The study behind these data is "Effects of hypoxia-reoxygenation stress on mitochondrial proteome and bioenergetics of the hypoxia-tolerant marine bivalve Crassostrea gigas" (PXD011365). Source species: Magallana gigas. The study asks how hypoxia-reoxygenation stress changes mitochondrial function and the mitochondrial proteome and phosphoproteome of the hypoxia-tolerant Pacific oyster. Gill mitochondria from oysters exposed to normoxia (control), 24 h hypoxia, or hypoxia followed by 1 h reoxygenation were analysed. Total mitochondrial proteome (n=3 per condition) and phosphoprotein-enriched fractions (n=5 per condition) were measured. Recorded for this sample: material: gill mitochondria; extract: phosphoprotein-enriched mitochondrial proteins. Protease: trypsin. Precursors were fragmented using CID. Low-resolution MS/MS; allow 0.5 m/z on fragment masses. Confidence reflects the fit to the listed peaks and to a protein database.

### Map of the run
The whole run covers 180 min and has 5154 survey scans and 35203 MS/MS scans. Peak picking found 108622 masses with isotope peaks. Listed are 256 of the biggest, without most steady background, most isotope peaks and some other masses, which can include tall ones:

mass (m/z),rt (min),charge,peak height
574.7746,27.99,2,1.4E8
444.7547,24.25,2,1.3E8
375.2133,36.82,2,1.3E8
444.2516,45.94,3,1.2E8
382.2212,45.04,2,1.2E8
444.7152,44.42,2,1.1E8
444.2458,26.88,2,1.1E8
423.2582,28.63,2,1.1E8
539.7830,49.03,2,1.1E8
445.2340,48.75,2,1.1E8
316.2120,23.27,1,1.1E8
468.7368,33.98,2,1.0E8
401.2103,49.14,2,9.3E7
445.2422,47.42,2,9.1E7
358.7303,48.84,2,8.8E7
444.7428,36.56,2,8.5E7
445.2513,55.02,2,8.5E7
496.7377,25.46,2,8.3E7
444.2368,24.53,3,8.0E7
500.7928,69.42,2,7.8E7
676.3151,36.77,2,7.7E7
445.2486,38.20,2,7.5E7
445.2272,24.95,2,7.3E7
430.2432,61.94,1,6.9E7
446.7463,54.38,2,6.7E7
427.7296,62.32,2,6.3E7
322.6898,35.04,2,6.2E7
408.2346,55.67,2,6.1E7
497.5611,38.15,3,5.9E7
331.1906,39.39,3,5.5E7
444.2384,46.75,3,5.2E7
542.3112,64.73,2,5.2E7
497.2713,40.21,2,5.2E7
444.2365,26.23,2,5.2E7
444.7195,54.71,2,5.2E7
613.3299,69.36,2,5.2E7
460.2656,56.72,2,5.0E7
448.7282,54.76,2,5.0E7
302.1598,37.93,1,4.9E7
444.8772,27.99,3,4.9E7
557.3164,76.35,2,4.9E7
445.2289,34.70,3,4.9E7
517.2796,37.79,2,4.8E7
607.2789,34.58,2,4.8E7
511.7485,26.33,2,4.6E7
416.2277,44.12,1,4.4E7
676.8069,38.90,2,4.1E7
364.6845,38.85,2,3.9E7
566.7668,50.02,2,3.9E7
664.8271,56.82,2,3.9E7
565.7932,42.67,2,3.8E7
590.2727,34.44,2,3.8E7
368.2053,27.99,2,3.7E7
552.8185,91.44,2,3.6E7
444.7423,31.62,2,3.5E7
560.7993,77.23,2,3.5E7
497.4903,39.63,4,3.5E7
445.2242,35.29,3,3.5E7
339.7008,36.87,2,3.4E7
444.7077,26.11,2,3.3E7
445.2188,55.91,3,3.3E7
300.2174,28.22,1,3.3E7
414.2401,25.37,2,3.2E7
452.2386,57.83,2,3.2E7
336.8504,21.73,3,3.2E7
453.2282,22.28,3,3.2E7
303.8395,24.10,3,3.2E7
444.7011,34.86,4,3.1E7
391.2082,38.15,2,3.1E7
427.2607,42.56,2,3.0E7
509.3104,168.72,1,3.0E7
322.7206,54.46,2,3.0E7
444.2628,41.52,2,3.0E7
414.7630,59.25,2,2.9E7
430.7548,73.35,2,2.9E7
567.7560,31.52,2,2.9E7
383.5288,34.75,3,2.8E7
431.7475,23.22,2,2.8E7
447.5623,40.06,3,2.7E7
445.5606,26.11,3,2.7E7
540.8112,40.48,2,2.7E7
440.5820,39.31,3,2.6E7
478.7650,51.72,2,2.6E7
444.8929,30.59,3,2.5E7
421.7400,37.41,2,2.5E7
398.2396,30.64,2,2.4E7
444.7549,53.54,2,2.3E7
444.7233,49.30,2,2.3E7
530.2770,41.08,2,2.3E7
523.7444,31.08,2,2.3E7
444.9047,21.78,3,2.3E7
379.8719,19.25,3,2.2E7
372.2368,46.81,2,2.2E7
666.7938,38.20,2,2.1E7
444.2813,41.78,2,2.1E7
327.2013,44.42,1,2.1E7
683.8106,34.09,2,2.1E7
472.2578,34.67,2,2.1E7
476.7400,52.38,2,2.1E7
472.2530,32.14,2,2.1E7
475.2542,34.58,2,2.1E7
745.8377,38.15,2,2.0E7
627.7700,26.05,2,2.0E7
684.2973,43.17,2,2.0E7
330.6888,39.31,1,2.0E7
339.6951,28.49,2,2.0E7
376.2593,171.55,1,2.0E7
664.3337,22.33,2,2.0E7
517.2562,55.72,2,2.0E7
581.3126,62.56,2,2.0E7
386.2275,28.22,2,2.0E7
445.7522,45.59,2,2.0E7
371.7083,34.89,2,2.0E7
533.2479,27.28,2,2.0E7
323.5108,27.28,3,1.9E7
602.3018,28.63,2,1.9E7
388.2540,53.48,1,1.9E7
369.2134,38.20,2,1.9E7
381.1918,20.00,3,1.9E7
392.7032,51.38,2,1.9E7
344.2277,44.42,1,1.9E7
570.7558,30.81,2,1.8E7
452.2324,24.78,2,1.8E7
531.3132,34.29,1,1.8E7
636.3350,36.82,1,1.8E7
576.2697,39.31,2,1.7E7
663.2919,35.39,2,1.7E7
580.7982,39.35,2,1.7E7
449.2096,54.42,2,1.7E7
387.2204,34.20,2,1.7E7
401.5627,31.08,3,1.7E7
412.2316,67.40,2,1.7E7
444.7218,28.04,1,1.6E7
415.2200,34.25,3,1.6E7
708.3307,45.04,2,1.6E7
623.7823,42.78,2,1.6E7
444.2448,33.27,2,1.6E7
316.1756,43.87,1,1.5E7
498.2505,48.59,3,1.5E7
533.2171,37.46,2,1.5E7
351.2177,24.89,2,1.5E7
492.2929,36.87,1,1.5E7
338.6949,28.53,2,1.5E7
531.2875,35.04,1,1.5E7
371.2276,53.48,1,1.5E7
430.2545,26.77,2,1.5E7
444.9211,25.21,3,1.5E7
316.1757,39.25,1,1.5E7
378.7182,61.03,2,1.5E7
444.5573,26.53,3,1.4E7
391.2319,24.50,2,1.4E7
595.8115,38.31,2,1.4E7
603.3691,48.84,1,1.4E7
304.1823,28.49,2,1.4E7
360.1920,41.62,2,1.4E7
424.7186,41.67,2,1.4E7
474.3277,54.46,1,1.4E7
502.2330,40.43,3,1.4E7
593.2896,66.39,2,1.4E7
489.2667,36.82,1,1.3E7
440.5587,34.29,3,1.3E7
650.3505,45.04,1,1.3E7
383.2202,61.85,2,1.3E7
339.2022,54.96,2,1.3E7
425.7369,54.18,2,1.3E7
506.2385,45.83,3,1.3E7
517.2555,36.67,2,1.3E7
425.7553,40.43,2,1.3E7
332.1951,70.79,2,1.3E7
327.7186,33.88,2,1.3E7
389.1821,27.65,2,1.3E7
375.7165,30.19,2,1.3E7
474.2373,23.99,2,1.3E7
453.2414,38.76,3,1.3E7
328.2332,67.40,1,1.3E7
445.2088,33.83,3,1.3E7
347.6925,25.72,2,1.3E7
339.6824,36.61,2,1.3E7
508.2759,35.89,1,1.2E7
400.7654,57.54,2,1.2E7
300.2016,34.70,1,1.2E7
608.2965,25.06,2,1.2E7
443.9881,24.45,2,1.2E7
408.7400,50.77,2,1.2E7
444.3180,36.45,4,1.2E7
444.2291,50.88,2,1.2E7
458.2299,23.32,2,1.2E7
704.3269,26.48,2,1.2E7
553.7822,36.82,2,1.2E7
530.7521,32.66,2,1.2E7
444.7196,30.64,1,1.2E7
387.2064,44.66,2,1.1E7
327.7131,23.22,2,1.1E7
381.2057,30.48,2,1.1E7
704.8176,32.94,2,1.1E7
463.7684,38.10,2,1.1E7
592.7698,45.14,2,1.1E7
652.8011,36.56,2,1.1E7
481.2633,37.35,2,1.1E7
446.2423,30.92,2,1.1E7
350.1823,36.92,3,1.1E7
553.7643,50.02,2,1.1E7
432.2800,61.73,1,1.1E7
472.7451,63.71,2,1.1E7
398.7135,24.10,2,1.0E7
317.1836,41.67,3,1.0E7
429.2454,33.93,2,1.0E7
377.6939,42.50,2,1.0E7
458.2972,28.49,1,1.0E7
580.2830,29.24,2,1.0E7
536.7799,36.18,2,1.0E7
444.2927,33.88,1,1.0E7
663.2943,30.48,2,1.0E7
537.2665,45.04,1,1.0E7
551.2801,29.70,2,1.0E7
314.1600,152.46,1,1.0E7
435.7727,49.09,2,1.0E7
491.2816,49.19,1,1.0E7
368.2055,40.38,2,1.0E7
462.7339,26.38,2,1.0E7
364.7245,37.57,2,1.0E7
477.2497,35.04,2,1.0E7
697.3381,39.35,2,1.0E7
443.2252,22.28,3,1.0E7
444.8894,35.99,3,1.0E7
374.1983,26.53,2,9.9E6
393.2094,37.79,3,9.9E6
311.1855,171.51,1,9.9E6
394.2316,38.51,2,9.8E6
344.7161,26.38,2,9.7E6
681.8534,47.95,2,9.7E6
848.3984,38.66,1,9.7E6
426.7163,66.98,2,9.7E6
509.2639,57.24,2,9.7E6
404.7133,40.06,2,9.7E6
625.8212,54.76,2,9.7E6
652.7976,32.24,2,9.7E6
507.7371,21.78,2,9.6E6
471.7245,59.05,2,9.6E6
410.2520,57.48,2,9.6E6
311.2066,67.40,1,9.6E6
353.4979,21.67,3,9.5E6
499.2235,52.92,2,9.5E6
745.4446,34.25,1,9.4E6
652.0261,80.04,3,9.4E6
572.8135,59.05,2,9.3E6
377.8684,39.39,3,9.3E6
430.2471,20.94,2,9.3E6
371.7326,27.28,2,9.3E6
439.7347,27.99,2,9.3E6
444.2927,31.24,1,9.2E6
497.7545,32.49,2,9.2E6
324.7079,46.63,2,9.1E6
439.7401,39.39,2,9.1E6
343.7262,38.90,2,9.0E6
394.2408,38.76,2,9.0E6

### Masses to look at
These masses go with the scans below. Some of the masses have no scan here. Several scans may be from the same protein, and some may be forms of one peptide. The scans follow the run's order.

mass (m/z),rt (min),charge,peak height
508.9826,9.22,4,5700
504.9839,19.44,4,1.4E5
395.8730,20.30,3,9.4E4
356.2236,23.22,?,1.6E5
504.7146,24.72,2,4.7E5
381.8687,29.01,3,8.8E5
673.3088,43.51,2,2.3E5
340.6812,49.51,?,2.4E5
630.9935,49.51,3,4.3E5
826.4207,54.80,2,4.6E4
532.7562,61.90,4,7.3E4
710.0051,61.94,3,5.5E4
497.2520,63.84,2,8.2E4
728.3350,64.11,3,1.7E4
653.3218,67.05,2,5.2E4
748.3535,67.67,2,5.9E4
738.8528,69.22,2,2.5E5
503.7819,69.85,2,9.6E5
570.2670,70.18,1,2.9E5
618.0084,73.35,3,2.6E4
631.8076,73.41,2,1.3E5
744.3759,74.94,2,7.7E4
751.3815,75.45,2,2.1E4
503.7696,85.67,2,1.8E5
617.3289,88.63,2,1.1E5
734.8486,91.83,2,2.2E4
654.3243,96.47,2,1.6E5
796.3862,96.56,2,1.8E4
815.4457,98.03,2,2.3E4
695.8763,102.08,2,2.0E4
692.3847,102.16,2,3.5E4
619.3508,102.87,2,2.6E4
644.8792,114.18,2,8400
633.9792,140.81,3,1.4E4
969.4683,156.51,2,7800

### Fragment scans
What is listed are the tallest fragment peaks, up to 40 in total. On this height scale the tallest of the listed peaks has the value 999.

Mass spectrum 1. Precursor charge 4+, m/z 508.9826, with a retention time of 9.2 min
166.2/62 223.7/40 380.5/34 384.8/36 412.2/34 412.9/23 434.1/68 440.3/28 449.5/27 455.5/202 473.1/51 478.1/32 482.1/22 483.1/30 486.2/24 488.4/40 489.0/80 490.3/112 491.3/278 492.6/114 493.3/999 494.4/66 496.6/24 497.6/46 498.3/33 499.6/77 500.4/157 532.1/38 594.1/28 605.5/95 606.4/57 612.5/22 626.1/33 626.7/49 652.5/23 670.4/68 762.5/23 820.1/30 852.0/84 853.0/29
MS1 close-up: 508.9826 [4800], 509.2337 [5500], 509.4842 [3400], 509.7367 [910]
Match: RPGETEPDRGDM[Oxidation]TEDRR
Confidence: 99%
Assigned peaks:
mz,ion
440.3,b4
455.5,y11+++
492.6,y12-H2O+++ or y12-NH3+++
605.5,b11++
670.4,b6
852.0,b15++

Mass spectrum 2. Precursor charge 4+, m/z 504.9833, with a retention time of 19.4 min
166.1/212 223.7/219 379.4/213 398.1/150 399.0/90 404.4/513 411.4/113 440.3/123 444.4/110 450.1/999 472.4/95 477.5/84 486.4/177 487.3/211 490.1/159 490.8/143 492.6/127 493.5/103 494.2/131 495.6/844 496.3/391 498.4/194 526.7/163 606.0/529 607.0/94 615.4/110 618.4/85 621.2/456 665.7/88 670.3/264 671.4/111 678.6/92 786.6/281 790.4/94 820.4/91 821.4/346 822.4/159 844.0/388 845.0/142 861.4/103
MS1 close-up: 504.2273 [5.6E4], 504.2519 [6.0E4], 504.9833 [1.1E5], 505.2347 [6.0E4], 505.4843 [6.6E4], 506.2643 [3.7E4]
Against scan 1, this peptide measures about 16.00 Da lighter. Recurring here: that scan's b4, b6 and b11++. Moved by the same mass, divided by the ion's charge: scan 1's b15++ to 844.0, y11+++ to 450.1.
Match: RPGETEPDRGDMTEDRR
Confidence: 99%
Assigned peaks:
mz,ion
166.1,y2++
223.7,y3++
379.4,y9+++
404.4,b11+++ or y6++
440.3,b4
450.1,y11+++
490.1,y8++
606.0,b11++
621.2,y16+++
670.3,b6
786.6,b14++
790.4,y6-NH3
844.0,b15++

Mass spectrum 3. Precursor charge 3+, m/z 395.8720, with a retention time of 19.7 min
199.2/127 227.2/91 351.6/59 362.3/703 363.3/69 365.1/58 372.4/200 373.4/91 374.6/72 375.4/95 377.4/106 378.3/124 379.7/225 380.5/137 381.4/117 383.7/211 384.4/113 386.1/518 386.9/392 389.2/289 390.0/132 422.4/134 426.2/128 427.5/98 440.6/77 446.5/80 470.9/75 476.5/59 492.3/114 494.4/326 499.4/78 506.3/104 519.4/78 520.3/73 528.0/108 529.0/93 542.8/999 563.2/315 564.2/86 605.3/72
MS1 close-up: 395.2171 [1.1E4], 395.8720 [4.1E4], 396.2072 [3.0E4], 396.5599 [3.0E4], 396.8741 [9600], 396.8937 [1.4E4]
Match: TPDEPEKIEK
Confidence: 70%
Assigned peaks:
mz,ion
199.2,b2
362.3,y9+++
372.4,y6++
389.2,y3
494.4,y8++
499.4,y4-H2O
542.8,y9++

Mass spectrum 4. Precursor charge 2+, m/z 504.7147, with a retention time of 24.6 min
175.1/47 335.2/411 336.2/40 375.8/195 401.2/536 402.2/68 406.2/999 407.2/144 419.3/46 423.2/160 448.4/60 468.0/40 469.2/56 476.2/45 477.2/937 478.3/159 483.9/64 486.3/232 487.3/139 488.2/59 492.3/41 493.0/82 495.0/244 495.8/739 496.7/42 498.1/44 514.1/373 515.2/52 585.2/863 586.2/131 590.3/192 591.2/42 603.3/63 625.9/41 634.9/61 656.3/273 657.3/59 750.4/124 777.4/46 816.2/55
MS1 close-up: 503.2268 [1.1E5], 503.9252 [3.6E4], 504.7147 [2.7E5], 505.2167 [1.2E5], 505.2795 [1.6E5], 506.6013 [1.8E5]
Match: EEC[Carbamidomethyl]LAAC[Carbamidomethyl]R
Confidence: 99%
Assigned peaks:
mz,ion
175.1,y1
335.2,y2
375.8,y6++
401.2,b3-H2O
406.2,y3
407.2,y3 isotope
419.3,b3
477.2,y4
478.3,y4 isotope
495.8,precursor-H2O++
514.1,b4-H2O
515.2,b4-H2O isotope
585.2,b5-H2O
586.2,b5-H2O isotope
590.3,y5
591.2,y5 isotope
603.3,b5
656.3,b6-H2O
750.4,y6
816.2,b7-H2O

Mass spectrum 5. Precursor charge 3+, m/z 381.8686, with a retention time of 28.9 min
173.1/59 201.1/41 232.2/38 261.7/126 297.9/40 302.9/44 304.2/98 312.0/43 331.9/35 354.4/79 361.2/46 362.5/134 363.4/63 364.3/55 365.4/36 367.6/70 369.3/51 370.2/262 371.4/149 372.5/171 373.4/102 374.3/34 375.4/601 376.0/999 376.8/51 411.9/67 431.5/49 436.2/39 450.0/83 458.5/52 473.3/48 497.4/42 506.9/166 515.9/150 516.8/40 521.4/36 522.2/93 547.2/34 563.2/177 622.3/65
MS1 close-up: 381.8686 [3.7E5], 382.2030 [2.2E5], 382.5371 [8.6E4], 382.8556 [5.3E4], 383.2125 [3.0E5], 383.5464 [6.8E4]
Match: INHVGTFAER
Confidence: 99%
Assigned peaks:
mz,ion
304.2,y2
375.4,y3
376.0,precursor-H2O+++
506.9,y9-H2O++
515.9,y9++
521.4,b5
522.2,y4
622.3,b6

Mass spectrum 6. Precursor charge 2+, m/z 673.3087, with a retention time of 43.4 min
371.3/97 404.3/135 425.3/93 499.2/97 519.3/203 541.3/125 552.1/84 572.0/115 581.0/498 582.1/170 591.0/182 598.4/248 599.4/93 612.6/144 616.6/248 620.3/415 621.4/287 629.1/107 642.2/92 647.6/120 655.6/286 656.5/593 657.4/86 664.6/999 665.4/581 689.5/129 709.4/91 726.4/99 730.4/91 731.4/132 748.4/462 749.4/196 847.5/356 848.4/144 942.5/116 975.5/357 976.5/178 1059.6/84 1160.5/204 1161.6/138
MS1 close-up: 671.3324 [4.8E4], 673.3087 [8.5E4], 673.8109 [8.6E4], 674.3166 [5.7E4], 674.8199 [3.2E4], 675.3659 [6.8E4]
Match: NAGQQVQTDTHF
Confidence: 99%
Assigned peaks:
mz,ion
371.3,b4
404.3,y3
499.2,b5
519.3,y4
581.0,y10++
591.0,b11++
598.4,b6
599.4,b6 isotope
616.6,y11++
620.3,y5
664.6,precursor-H2O++
709.4,b7-NH3
726.4,b7
730.4,y6-H2O
731.4,y6-NH3
748.4,y6
749.4,y6 isotope
847.5,y7
848.4,y7 isotope
942.5,b9
975.5,y8
976.5,y8 isotope
1160.5,y10
1161.6,y10 isotope

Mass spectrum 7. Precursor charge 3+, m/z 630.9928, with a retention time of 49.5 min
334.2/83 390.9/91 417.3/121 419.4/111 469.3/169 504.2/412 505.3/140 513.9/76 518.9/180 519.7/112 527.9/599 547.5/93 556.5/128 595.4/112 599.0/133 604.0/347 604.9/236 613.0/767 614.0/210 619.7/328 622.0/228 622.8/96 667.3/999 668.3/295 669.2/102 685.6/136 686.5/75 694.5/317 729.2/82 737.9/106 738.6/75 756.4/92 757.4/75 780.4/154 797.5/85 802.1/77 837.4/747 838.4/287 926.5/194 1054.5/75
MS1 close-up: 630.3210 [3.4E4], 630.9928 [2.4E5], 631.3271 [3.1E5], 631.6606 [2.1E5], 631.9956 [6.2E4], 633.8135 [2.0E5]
Match: GLKPENTTNVGIYSQNR
Confidence: 90%
Assigned peaks:
mz,ion
334.2,y5++
390.9,y6++
417.3,y3
419.4,y7++
504.2,y4
505.3,y4 isotope
518.9,b10-H2O++
527.9,b10++
556.5,b11++
604.0,b12-H2O++
613.0,b12++
667.3,y5
668.3,y5 isotope
694.5,b13++
737.9,b14++
780.4,y6
802.1,b15++
837.4,y7
838.4,y7 isotope
1054.5,b10

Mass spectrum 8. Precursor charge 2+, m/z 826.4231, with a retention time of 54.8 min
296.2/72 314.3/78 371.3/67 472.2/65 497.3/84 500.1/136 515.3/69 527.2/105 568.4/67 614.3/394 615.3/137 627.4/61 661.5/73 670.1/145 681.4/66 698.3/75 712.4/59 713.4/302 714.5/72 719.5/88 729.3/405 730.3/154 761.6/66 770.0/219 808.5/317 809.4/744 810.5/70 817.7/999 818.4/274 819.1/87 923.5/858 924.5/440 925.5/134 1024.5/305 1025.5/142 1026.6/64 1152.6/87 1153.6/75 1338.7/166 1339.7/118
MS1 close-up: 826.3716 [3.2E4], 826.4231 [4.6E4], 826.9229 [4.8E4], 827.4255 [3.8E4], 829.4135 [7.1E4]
Match: [Acetyl]-ATVGEQTPIVSNHTR
Confidence: 99%
Assigned peaks:
mz,ion
296.2,b3-H2O
314.3,b3
371.3,b4
472.2,a5
500.1,b5
527.2,y4
614.3,y5
615.3,y5 isotope
670.1,y12++
712.4,b7-NH3
713.4,y6
714.5,y6 isotope
719.5,y13++
729.3,b7
730.3,b7 isotope
770.0,y14++
809.4,y7-NH3 or b8-NH3
817.7,precursor-H2O++
818.4,precursor-NH3++
923.5,y8
924.5,y8 isotope
1024.5,y9
1025.5,y9 isotope
1152.6,y10
1153.6,y10 isotope
1338.7,y12
1339.7,y12 isotope

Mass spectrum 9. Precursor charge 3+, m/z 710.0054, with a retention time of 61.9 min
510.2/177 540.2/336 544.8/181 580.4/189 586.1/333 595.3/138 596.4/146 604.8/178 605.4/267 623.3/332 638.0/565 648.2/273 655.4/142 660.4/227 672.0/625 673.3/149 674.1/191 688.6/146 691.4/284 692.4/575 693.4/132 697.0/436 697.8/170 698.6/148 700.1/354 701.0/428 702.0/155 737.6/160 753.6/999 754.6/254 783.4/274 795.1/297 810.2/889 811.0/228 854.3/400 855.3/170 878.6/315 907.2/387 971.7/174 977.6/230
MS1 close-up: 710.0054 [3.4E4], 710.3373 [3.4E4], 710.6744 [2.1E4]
Match: DAEGHIIRPVADAGADSYDR
Confidence: 99%
Assigned peaks:
mz,ion
510.2,b5
540.2,y4
544.8,b10++
580.4,b11++
586.1,y16+++
623.3,b6
638.0,b12++
648.2,y18+++
655.4,y5
672.0,y19+++
673.3,b13++
697.0,y13++
737.6,b15++
753.6,y14++
783.4,y7
795.1,b16++
810.2,y15++
854.3,y8
855.3,y8 isotope
878.6,y16++
907.2,y17++
971.7,y18++
977.6,b19++

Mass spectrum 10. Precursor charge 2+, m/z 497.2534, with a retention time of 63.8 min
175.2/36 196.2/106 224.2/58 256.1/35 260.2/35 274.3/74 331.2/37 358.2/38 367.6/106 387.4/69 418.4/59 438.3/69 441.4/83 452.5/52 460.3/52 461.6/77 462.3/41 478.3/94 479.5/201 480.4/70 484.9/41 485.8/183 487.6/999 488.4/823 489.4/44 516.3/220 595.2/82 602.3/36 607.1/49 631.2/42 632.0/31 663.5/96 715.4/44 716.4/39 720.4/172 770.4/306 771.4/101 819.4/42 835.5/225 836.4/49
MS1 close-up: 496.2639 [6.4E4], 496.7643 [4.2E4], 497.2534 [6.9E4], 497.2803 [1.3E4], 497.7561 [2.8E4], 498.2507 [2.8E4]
Match: ASDGFEIVR
Confidence: 99%
Assigned peaks:
mz,ion
175.2,y1
256.1,b3-H2O
331.2,b4
387.4,y3
418.4,y7++
460.3,b5-H2O
478.3,b5
488.4,precursor-H2O++
516.3,y4
663.5,y5
720.4,y6 or b7
819.4,b8
835.5,y7
836.4,y7 isotope

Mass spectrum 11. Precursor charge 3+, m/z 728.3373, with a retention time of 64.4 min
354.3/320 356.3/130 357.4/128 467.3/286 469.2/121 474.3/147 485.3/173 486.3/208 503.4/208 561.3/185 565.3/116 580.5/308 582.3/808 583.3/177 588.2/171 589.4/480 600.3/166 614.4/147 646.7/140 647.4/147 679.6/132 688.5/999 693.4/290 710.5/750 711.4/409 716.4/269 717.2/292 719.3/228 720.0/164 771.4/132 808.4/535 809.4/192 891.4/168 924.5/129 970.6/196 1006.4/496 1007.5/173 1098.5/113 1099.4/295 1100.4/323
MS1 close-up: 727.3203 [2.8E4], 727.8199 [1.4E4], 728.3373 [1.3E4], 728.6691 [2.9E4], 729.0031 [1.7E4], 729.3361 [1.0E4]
Match: [Acetyl]-ASGNKYEVDPSNAGYDQTPK
Confidence: 90%
Assigned peaks:
mz,ion
588.2,y5
589.4,y11++
646.7,y12++
688.5,b13++
717.2,b14++
808.4,y7
809.4,y7 isotope
891.4,b8
970.6,b18++
1006.4,b9
1007.5,b9 isotope

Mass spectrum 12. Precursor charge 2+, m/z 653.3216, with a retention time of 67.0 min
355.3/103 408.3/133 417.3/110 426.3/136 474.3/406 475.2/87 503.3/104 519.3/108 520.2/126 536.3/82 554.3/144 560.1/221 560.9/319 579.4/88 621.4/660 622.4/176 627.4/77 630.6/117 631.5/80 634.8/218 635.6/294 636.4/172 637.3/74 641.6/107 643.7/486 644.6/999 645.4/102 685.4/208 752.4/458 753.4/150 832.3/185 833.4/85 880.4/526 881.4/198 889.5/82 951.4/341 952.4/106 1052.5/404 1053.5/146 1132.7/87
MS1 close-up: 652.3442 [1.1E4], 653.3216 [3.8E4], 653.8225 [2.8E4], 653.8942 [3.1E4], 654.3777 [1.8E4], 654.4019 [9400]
Match: GPVTAQMFGNAGR
Confidence: 99%
Assigned peaks:
mz,ion
355.3,b4
408.3,b5-H2O
417.3,y4
426.3,b5
474.3,y5
475.2,y5 isotope
536.3,b6-H2O
554.3,b6
621.4,y6
622.4,y6 isotope
644.6,precursor-H2O++
685.4,b7
752.4,y7
753.4,y7 isotope
832.3,b8
833.4,b8 isotope
880.4,y8
881.4,y8 isotope
889.5,b9
951.4,y9
952.4,y9 isotope
1052.5,y10
1053.5,y10 isotope

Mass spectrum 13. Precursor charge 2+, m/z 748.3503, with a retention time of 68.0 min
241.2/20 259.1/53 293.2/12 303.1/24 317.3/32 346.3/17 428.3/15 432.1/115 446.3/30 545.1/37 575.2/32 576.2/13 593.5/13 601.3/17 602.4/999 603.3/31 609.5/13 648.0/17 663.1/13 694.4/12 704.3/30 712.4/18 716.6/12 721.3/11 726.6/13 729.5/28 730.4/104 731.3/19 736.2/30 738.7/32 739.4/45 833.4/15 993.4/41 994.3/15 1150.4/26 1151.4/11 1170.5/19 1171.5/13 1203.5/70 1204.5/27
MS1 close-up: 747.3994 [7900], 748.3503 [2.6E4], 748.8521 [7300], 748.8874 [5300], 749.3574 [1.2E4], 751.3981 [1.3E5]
Match: YEPLC[Carbamidomethyl]EQMVAQK
Confidence: 99%
Assigned peaks:
mz,ion
602.4,y10++
704.3,y6
739.4,precursor-H2O++
993.4,y8
994.3,y8 isotope
1150.4,b9
1151.4,b9 isotope

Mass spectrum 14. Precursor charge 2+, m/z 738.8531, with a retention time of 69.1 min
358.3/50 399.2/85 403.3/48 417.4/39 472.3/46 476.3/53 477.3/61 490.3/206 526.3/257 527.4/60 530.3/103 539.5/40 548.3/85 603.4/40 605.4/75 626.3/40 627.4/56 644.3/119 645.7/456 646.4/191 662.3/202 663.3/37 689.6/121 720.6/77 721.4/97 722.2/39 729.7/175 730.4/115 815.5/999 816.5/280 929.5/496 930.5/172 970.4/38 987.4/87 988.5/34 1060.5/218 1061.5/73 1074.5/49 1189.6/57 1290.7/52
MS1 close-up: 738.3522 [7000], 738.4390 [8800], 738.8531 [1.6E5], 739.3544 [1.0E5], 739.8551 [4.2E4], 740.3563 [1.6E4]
Match: SVTEMNPDLSVER
Confidence: 99%
Assigned peaks:
mz,ion
399.2,b4-H2O
403.3,y3
417.4,b4
472.3,y4-H2O
490.3,y4
530.3,b5-H2O
548.3,b5
603.4,y5
644.3,b6-H2O
645.7,y11++
662.3,b6
663.3,b6 isotope
729.7,precursor-H2O++
815.5,y7
816.5,y7 isotope
929.5,y8
930.5,y8 isotope
970.4,b9-NH3
987.4,b9
988.5,b9 isotope
1060.5,y9
1061.5,y9 isotope
1074.5,b10
1189.6,y10
1290.7,y11

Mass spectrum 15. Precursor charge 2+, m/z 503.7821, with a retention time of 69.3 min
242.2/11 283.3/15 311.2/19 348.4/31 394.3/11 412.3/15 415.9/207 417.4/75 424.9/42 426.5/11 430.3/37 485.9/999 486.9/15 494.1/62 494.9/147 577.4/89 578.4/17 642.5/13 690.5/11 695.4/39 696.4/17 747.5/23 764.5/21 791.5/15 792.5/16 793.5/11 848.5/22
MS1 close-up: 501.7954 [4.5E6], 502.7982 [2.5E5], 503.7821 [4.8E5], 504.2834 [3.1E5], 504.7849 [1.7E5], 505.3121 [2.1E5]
Match: ASTGLPSFVK
Confidence: 90%
Assigned peaks:
mz,ion
415.9,y8-H2O++
424.9,y8++
430.3,b5
494.9,precursor-H2O++
577.4,y5
578.4,y5 isotope
747.5,y7
848.5,y8

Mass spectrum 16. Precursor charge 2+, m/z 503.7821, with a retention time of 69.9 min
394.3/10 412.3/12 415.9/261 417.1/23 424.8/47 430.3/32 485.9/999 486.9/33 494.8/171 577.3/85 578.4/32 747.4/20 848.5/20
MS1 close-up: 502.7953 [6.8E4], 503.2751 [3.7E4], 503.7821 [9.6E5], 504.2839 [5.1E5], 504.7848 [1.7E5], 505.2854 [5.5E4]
Same precursor as scan 15. Shared peaks include that scan's b5, y5, y7, y8 and y8++.
Match: ASTGLPSFVK
Confidence: 90%
Assigned peaks:
mz,ion
412.3,b5-H2O
415.9,y8-H2O++
424.8,y8++
430.3,b5
494.8,precursor-H2O++
577.3,y5
578.4,y5 isotope
747.4,y7
848.5,y8

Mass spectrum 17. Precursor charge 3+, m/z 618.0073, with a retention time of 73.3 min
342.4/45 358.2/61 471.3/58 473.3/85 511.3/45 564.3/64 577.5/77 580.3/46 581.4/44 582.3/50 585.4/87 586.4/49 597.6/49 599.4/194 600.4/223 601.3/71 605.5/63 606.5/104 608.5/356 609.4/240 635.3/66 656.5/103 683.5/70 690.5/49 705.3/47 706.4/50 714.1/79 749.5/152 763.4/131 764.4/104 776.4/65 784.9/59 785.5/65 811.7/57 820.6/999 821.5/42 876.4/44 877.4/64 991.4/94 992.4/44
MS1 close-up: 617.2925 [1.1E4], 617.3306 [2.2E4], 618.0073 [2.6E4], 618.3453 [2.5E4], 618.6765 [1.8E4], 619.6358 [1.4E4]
Match: LVAAADGTPMKNPIGQIR
Confidence: 99%
Assigned peaks:
mz,ion
342.4,y6++
473.3,y4
577.5,y10++
585.4,b12++
656.5,y12++
683.5,y6
690.5,b14++
714.1,y13++
749.5,y14++
784.9,y15++
820.6,y16++

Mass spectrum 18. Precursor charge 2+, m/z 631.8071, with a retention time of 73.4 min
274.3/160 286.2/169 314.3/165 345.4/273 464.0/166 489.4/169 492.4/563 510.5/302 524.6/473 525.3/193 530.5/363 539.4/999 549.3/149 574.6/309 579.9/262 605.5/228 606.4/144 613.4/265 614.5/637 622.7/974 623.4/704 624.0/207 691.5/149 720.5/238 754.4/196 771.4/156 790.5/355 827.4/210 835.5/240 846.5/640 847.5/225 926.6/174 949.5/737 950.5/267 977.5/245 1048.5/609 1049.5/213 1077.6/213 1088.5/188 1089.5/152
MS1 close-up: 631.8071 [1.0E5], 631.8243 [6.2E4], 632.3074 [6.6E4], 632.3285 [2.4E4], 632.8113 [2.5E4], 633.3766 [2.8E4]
Match: NAQNDDIFAVR
Confidence: 99%
Assigned peaks:
mz,ion
274.3,y2
286.2,a3
314.3,b3
345.4,y3
492.4,y4
525.3,b5-H2O
539.4,y9++
605.5,y5
622.7,precursor-H2O++
720.5,y6
754.4,b7-NH3
771.4,b7
835.5,y7
949.5,y8
950.5,y8 isotope
1077.6,y9
1088.5,b10
1089.5,b10 isotope

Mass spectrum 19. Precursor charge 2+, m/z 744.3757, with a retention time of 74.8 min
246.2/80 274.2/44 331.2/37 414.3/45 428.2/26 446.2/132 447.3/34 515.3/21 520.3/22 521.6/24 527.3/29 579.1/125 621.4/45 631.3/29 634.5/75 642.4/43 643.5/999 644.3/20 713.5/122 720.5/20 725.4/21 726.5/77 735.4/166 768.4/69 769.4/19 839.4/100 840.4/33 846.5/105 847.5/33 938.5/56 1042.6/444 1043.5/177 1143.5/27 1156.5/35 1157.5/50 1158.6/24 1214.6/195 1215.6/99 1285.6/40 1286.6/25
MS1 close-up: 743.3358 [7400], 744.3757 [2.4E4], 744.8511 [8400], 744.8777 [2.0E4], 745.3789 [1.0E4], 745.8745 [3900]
Match: C[Carbamidomethyl]IGDPVSEDAVVVK
Confidence: 99%
Assigned peaks:
mz,ion
246.2,y2 or a2
274.2,b2
331.2,b3
428.2,b4-H2O
446.2,b4
447.3,b4 isotope
579.1,y11++
642.4,b6
735.4,precursor-H2O++
846.5,y8
847.5,y8 isotope
1042.6,y10
1043.5,y10 isotope
1143.5,b11
1157.5,y11
1158.6,y11 isotope
1214.6,y12
1215.6,y12 isotope

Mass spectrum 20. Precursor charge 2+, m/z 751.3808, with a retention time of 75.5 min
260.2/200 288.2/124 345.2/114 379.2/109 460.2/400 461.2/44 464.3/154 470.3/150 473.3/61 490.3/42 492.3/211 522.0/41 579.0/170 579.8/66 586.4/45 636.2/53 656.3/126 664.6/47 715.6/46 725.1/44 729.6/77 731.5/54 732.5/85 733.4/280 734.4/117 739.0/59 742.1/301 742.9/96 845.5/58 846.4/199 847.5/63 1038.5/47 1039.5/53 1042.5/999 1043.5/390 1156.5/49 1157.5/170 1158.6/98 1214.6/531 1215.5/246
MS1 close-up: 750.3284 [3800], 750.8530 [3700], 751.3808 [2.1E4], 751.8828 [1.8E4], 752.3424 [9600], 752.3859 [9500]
Compared with scan 19, this peptide measures about 14.01 Da heavier. Recurring here: scan 19's y8, y10 and y12. Moved by the same mass: scan 19's b2 to 288.2, b4 to 460.2, b6 to 656.3.
Match: C[Propionamide]IGDPVSEDAVVVK
Confidence: 90%
Assigned peaks:
mz,ion
260.2,a2
288.2,b2
345.2,y3 or b3
460.2,b4
461.2,b4 isotope
464.3,y9-H2O++
473.3,y9++
522.0,y10++
656.3,b6
664.6,y13++
742.1,precursor-H2O++
846.4,y8
847.5,y8 isotope
1042.5,y10
1043.5,y10 isotope
1157.5,b11 or y11
1214.6,y12
1215.5,y12 isotope

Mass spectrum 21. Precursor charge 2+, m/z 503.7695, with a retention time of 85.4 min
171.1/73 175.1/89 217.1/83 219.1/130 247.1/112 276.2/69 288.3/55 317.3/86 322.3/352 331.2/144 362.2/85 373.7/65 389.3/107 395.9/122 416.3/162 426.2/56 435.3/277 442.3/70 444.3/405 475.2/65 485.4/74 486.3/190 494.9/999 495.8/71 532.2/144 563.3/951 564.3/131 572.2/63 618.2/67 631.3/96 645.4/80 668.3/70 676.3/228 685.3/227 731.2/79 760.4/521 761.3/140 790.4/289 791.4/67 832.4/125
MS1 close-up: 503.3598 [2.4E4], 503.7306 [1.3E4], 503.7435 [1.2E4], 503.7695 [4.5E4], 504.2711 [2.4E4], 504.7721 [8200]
Match: DTNIQLFR
Confidence: 99%
Assigned peaks:
mz,ion
175.1,y1
217.1,b2
322.3,y2
331.2,b3
395.9,y6++
416.3,a4
426.2,b4-H2O
435.3,y3
444.3,b4
494.9,precursor-H2O++
563.3,y4
564.3,y4 isotope
572.2,b5
668.3,b6-NH3
676.3,y5
685.3,b6
790.4,y6
791.4,y6 isotope
832.4,b7

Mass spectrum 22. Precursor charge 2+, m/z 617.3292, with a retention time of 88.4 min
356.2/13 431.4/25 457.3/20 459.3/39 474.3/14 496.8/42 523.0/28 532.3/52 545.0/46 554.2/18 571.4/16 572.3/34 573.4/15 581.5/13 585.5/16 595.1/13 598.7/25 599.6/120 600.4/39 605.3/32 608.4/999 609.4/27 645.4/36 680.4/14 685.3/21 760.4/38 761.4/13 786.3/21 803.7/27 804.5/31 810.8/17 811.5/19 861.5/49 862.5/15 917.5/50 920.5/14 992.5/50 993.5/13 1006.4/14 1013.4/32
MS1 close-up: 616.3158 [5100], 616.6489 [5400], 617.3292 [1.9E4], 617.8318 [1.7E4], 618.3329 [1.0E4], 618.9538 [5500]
Match: QIMTDLTNIGK
Confidence: 99%
Assigned peaks:
mz,ion
496.8,y9++
532.3,y5
572.3,b5-NH3
573.4,b5-NH3 isotope
608.4,precursor-H2O++
645.4,y6
685.3,b6-NH3
760.4,y7
761.4,y7 isotope
786.3,b7-NH3
861.5,y8
862.5,y8 isotope
917.5,b8
992.5,y9
993.5,y9 isotope
1013.4,b9-NH3

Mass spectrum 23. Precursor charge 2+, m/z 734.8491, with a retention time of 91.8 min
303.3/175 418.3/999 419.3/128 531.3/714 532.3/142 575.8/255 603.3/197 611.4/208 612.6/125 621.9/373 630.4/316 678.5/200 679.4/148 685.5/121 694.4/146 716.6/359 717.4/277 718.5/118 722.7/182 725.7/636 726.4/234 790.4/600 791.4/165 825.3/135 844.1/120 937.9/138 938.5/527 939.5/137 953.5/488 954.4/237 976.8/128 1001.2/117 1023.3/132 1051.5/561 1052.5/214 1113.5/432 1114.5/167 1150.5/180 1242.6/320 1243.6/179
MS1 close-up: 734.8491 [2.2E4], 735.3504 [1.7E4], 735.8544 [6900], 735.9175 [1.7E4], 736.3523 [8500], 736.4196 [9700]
Match: LLEC[Carbamidomethyl]YC[Carbamidomethyl]VLN[Deamidated]GAR
Confidence: 95%
Assigned peaks:
mz,ion
303.3,y3
418.3,y4
419.3,y4 isotope
531.3,y5
532.3,y5 isotope
621.9,y10++
630.4,y6
678.5,y11++
679.4,b5
725.7,precursor-H2O++
790.4,y7
791.4,y7 isotope
938.5,b7
939.5,b7 isotope
953.5,y8
954.4,y8 isotope
1051.5,b8
1052.5,b8 isotope
1113.5,y9
1114.5,y9 isotope
1242.6,y10
1243.6,y10 isotope

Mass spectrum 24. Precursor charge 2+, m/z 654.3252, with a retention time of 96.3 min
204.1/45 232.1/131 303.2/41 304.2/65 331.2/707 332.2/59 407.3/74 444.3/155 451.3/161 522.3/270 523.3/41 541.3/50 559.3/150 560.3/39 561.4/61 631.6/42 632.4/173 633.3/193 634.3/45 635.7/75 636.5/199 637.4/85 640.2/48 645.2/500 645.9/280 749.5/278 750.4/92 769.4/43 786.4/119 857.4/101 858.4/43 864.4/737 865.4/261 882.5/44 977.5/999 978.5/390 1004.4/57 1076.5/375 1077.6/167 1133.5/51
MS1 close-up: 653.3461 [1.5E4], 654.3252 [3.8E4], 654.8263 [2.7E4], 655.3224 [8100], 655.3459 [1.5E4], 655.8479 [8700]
Match: C[Carbamidomethyl]AVLDVQAFER
Confidence: 99%
Assigned peaks:
mz,ion
204.1,a2
232.1,b2
303.2,a3
304.2,y2
331.2,b3
444.3,b4
451.3,y3
522.3,y4
523.3,y4 isotope
541.3,b5-H2O
559.3,b5
560.3,b5 isotope
632.4,y5-H2O
633.3,y5-NH3
634.3,y5-NH3 isotope
640.2,b6-H2O
645.2,precursor-H2O++
749.5,y6
750.4,y6 isotope
769.4,b7-NH3
786.4,b7
857.4,b8
858.4,b8 isotope
864.4,y7
865.4,y7 isotope
977.5,y8
978.5,y8 isotope
1004.4,b9
1076.5,y9
1077.6,y9 isotope
1133.5,b10

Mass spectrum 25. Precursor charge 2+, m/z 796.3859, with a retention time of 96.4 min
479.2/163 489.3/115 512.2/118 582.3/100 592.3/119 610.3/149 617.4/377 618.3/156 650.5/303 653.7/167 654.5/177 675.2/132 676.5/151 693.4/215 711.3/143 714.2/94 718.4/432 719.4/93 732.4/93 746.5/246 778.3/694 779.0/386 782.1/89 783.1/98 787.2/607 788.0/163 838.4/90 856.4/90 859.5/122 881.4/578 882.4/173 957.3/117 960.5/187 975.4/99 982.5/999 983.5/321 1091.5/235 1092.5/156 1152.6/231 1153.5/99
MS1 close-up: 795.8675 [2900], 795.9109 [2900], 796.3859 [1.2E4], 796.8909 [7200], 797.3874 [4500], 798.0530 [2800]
Match: EYFGLTYTGAQDVK
Confidence: 99%
Assigned peaks:
mz,ion
479.2,b4-H2O
489.3,y4
582.3,a5
592.3,b5-H2O
610.3,b5
617.4,y6
618.3,y6 isotope
650.5,y12++
693.4,b6-H2O
711.3,b6
718.4,y7
719.4,y7 isotope
787.2,precursor-H2O++
856.4,b7-H2O
881.4,y8
882.4,y8 isotope
975.4,b8
982.5,y9
983.5,y9 isotope
1152.6,y11
1153.5,y11 isotope

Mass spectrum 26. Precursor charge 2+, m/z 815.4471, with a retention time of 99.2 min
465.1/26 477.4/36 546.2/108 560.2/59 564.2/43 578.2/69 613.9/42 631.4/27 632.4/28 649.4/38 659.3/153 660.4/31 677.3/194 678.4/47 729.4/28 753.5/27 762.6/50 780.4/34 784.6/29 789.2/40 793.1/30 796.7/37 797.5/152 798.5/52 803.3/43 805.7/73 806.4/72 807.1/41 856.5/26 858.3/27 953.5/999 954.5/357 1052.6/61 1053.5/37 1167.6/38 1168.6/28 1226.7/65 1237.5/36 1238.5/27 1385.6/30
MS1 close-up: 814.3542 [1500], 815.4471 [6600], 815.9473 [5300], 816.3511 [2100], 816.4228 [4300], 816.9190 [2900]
Match: VLSYDVPPQEILTR
Confidence: 90%
Assigned peaks:
mz,ion
477.4,y8++
560.2,b5-H2O
578.2,b5
631.4,y5
649.4,a6
659.3,b6-H2O
660.4,b6-H2O isotope
677.3,b6
678.4,b6 isotope
806.4,precursor-H2O++
856.5,y7
953.5,y8
954.5,y8 isotope
1052.6,y9
1053.5,y9 isotope
1167.6,y10
1168.6,y10 isotope

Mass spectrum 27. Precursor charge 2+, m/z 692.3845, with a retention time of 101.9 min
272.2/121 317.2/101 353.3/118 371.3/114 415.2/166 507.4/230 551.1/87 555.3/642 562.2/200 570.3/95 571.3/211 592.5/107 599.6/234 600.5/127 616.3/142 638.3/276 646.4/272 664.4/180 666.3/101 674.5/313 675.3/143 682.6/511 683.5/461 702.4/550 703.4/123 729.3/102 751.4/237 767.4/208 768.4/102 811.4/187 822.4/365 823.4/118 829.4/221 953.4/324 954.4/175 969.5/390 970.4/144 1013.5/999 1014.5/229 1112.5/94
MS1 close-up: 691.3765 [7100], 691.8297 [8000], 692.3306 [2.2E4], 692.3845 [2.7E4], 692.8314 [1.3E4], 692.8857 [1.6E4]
Match: ELQPTLFPSVPR
Confidence: 99%
Assigned peaks:
mz,ion
272.2,y2
353.3,y3-H2O or b3-H2O
371.3,y3 or b3
507.4,y9++
555.3,y5
571.3,y10++
664.4,b6-H2O
702.4,y6
703.4,y6 isotope
811.4,b7-H2O
829.4,b7
1013.5,y9
1014.5,y9 isotope
1112.5,b10

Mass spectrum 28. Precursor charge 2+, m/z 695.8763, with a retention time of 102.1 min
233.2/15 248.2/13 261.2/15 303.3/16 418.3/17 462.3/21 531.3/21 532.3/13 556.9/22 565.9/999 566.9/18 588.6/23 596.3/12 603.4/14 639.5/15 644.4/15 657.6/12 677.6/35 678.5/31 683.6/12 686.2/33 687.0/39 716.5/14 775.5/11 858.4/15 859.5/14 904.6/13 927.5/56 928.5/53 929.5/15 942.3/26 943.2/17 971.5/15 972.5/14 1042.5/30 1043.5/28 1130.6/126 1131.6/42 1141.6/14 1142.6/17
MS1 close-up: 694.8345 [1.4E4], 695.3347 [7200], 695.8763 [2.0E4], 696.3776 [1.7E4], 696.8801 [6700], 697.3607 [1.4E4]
Match: LFPEETEAILTK
Confidence: 90%
Assigned peaks:
mz,ion
556.9,y10-H2O++
565.9,y10++
687.0,precursor-H2O++
1130.6,y10
1131.6,y10 isotope

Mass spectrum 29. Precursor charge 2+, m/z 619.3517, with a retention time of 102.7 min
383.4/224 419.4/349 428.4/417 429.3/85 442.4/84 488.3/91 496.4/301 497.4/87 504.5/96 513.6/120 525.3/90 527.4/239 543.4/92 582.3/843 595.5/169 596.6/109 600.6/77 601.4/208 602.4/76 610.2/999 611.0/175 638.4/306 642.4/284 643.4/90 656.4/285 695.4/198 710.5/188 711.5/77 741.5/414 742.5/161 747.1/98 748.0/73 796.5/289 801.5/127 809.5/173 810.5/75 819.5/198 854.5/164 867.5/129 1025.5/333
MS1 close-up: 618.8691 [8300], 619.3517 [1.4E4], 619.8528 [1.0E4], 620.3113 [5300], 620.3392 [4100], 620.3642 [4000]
Match: VISAATLYPFR
Confidence: 99%
Assigned peaks:
mz,ion
419.4,y3
442.4,b5
513.6,y9++
525.3,b6-H2O
543.4,b6
582.3,y4
610.2,precursor-H2O++
638.4,b7-H2O
656.4,b7
695.4,y5
796.5,y6
801.5,b8-H2O
819.5,b8
867.5,y7
1025.5,y9

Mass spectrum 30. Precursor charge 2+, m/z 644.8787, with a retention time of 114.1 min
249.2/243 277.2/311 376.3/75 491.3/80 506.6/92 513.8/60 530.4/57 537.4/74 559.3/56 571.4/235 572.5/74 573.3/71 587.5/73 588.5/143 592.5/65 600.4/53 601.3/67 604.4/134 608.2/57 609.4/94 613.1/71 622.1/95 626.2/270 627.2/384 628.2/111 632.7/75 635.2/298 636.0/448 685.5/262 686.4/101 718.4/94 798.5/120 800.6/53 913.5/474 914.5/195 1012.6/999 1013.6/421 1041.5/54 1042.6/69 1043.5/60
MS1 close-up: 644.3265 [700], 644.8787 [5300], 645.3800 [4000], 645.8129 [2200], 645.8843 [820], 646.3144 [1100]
Match: IYVDLNPLLTK
Confidence: 99%
Assigned peaks:
mz,ion
249.2,a2
277.2,b2
376.3,b3
491.3,b4
571.4,y5
572.5,y5 isotope
588.5,y10++
604.4,b5
636.0,precursor-H2O++
685.5,y6
686.4,y6 isotope
718.4,b6
798.5,y7
913.5,y8
914.5,y8 isotope
1012.6,y9
1013.6,y9 isotope
1041.5,b9

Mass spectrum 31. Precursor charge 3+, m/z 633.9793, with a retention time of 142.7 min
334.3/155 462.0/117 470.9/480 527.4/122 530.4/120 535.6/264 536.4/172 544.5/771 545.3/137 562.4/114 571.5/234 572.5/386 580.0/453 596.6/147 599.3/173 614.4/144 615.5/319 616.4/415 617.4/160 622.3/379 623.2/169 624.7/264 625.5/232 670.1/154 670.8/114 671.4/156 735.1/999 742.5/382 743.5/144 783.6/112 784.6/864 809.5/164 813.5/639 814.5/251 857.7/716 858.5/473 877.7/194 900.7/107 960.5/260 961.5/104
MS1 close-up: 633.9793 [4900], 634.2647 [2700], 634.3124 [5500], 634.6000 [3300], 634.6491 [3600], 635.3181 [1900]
Match: ERPSDLNQFAADYFVK
Confidence: 90%
Assigned peaks:
mz,ion
462.0,b8-H2O++
470.9,b8++
544.5,b9++
580.0,b10++
615.5,b11++
671.4,y5
742.5,y6
743.5,y6 isotope
813.5,y7
814.5,y7 isotope
877.7,b15++
960.5,y8
961.5,y8 isotope

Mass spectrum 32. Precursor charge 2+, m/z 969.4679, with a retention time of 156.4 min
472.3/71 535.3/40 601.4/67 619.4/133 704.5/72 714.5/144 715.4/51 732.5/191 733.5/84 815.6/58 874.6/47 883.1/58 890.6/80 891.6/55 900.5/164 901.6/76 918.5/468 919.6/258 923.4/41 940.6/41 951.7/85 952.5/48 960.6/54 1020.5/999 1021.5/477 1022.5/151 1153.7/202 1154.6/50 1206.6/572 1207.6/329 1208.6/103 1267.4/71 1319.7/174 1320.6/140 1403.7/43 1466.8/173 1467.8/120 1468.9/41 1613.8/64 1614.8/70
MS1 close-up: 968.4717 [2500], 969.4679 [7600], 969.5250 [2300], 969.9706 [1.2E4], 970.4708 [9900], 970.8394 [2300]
Match: GPGLFFLWPC[Carbamidomethyl]IDEMQK
Confidence: 99%
Assigned peaks:
mz,ion
472.3,b5
535.3,y4
601.4,b6-H2O
619.4,b6
704.5,a7
714.5,b7-H2O
732.5,b7
733.5,b7 isotope
890.6,a8
900.5,b8-H2O
901.6,b8-H2O isotope
918.5,b8
919.6,b8 isotope
923.4,y7
960.6,precursor-H2O++
1020.5,y8
1021.5,y8 isotope
1206.6,y9
1207.6,y9 isotope
1319.7,y10
1320.6,y10 isotope
1403.7,b12
1466.8,y11
1467.8,y11 isotope
1613.8,y12
1614.8,y12 isotope

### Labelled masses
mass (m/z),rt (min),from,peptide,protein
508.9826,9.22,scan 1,RPGETEPDRGDM[Oxidation]TEDRR,FERM domain-containing protein (A0A8W8MXX5)
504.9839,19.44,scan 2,RPGETEPDRGDMTEDRR,FERM domain-containing protein (A0A8W8MXX5)
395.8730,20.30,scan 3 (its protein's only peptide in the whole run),TPDEPEKIEK (uncertain),"Diacylglycerol kinase (A0A8W8NPS5), if the peptide is right (rests on one peptide)"
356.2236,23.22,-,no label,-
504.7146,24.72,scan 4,EEC[Carbamidomethyl]LAAC[Carbamidomethyl]R,fatty acid amide hydrolase (A0A8W8MS98)
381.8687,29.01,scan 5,INHVGTFAER,Cell cycle control protein 50A (A0A8W8MQC0)
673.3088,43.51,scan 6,NAGQQVQTDTHF,"Beta-1,4-N-acetylgalactosaminyltransferase bre-4 (A0A8W8JD02)"
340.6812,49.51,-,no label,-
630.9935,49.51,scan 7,GLKPENTTNVGIYSQNR,Long-chain-fatty-acid--CoA ligase (K1PUL2)
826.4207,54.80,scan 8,[Acetyl]-ATVGEQTPIVSNHTR,Serine/threonine-protein kinase tricornered (A0A8W8NGH3)
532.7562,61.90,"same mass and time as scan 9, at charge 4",DAEGHIIRPVADAGADSYDR,FERM domain-containing protein (A0A8W8MXX5)
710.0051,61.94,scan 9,DAEGHIIRPVADAGADSYDR,FERM domain-containing protein (A0A8W8MXX5)
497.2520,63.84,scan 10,ASDGFEIVR,L-ascorbate oxidase (A0A8W8HU16)
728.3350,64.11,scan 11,[Acetyl]-ASGNKYEVDPSNAGYDQTPK,Galactosylceramide sulfotransferase (K1QNX8)
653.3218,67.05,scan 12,GPVTAQMFGNAGR,Sterol carrier protein 2 (A0A8W8JTL7)
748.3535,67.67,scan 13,YEPLC[Carbamidomethyl]EQMVAQK,"Dynein intermediate chain 2, ciliary (K1QC81)"
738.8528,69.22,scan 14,SVTEMNPDLSVER,FERM domain-containing protein (A0A8W8MXX5)
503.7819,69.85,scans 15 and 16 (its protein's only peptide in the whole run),ASTGLPSFVK,hydroxymethylglutaryl-CoA lyase (A0A8W8N611) (rests on one peptide)
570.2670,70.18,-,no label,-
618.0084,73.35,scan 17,LVAAADGTPMKNPIGQIR,SMP-LTD domain-containing protein (A0A8W8J7B0)
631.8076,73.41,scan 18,NAQNDDIFAVR,"Beta-1,4-N-acetylgalactosaminyltransferase bre-4 (A0A8W8JD02)"
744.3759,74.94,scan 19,C[Carbamidomethyl]IGDPVSEDAVVVK,fatty acid amide hydrolase (A0A8W8MS98)
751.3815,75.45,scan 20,C[Propionamide]IGDPVSEDAVVVK,fatty acid amide hydrolase (A0A8W8MS98)
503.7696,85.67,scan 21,DTNIQLFR,Actin-modulator (A0A8W8M5G4)
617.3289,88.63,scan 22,QIMTDLTNIGK,Long-chain-fatty-acid--CoA ligase (K1PUL2)
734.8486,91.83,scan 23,LLEC[Carbamidomethyl]YC[Carbamidomethyl]VLN[Deamidated]GAR,Long-chain-fatty-acid--CoA ligase (K1PUL2)
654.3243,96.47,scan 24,C[Carbamidomethyl]AVLDVQAFER,cAMP-dependent protein kinase type II regulatory subunit (A0A8W8LJR9)
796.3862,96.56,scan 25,EYFGLTYTGAQDVK,FERM domain-containing protein (A0A8W8MXX5)
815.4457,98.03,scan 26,VLSYDVPPQEILTR,Band 7 domain-containing protein (A0A8W8KSW7)
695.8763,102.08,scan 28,LFPEETEAILTK,E3 UFM1-protein ligase 1 (K1QBJ7)
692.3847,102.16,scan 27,ELQPTLFPSVPR,Long-chain-fatty-acid--CoA ligase (K1PUL2)
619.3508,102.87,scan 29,VISAATLYPFR,L-ascorbate oxidase (A0A8W8HU16)
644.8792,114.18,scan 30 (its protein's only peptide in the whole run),IYVDLNPLLTK,C2 domain-containing protein (A0A8W8MVP5) (rests on one peptide)
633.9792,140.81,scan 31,ERPSDLNQFAADYFVK,cAMP-dependent protein kinase type II regulatory subunit (A0A8W8LJR9)
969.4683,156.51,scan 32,GPGLFFLWPC[Carbamidomethyl]IDEMQK,Band 7 domain-containing protein (A0A8W8KSW7)

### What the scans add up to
- Scans 1, 2, 9, 14 and 25: 4 peptides of FERM domain-containing protein (A0A8W8MXX5, Magallana gigas). These scans cover residues 68-81, 366-385, 415-431 and 816-828 of its 846 residues.
- Scans 4, 19 and 20: 2 peptides of fatty acid amide hydrolase (A0A8W8MS98, Magallana gigas). These scans cover residues 50-57 and 165-178 of its 585 residues.
- Scans 6 and 18: 2 peptides of Beta-1,4-N-acetylgalactosaminyltransferase bre-4 (A0A8W8JD02, Magallana gigas). These scans cover residues 400-410 and 614-625 of its 625 residues.
- Scans 7, 22, 23 and 27: 4 peptides of Long-chain-fatty-acid--CoA ligase (CGI_10007209, K1PUL2, Magallana gigas). These scans cover residues 234-250, 421-432, 449-460 and 728-738 of its 865 residues.
- Scans 10 and 29: 2 peptides of L-ascorbate oxidase (A0A8W8HU16, Magallana gigas). These scans cover residues 299-309 and 322-330 of its 690 residues.
- Scans 24 and 31: 2 peptides of cAMP-dependent protein kinase type II regulatory subunit (A0A8W8LJR9, Magallana gigas). These scans cover residues 23-38 and 349-359 of its 393 residues.
- Scans 26 and 32: 2 peptides of Band 7 domain-containing protein (A0A8W8KSW7, Magallana gigas). These scans cover residues 62-77 and 82-95 of its 266 residues.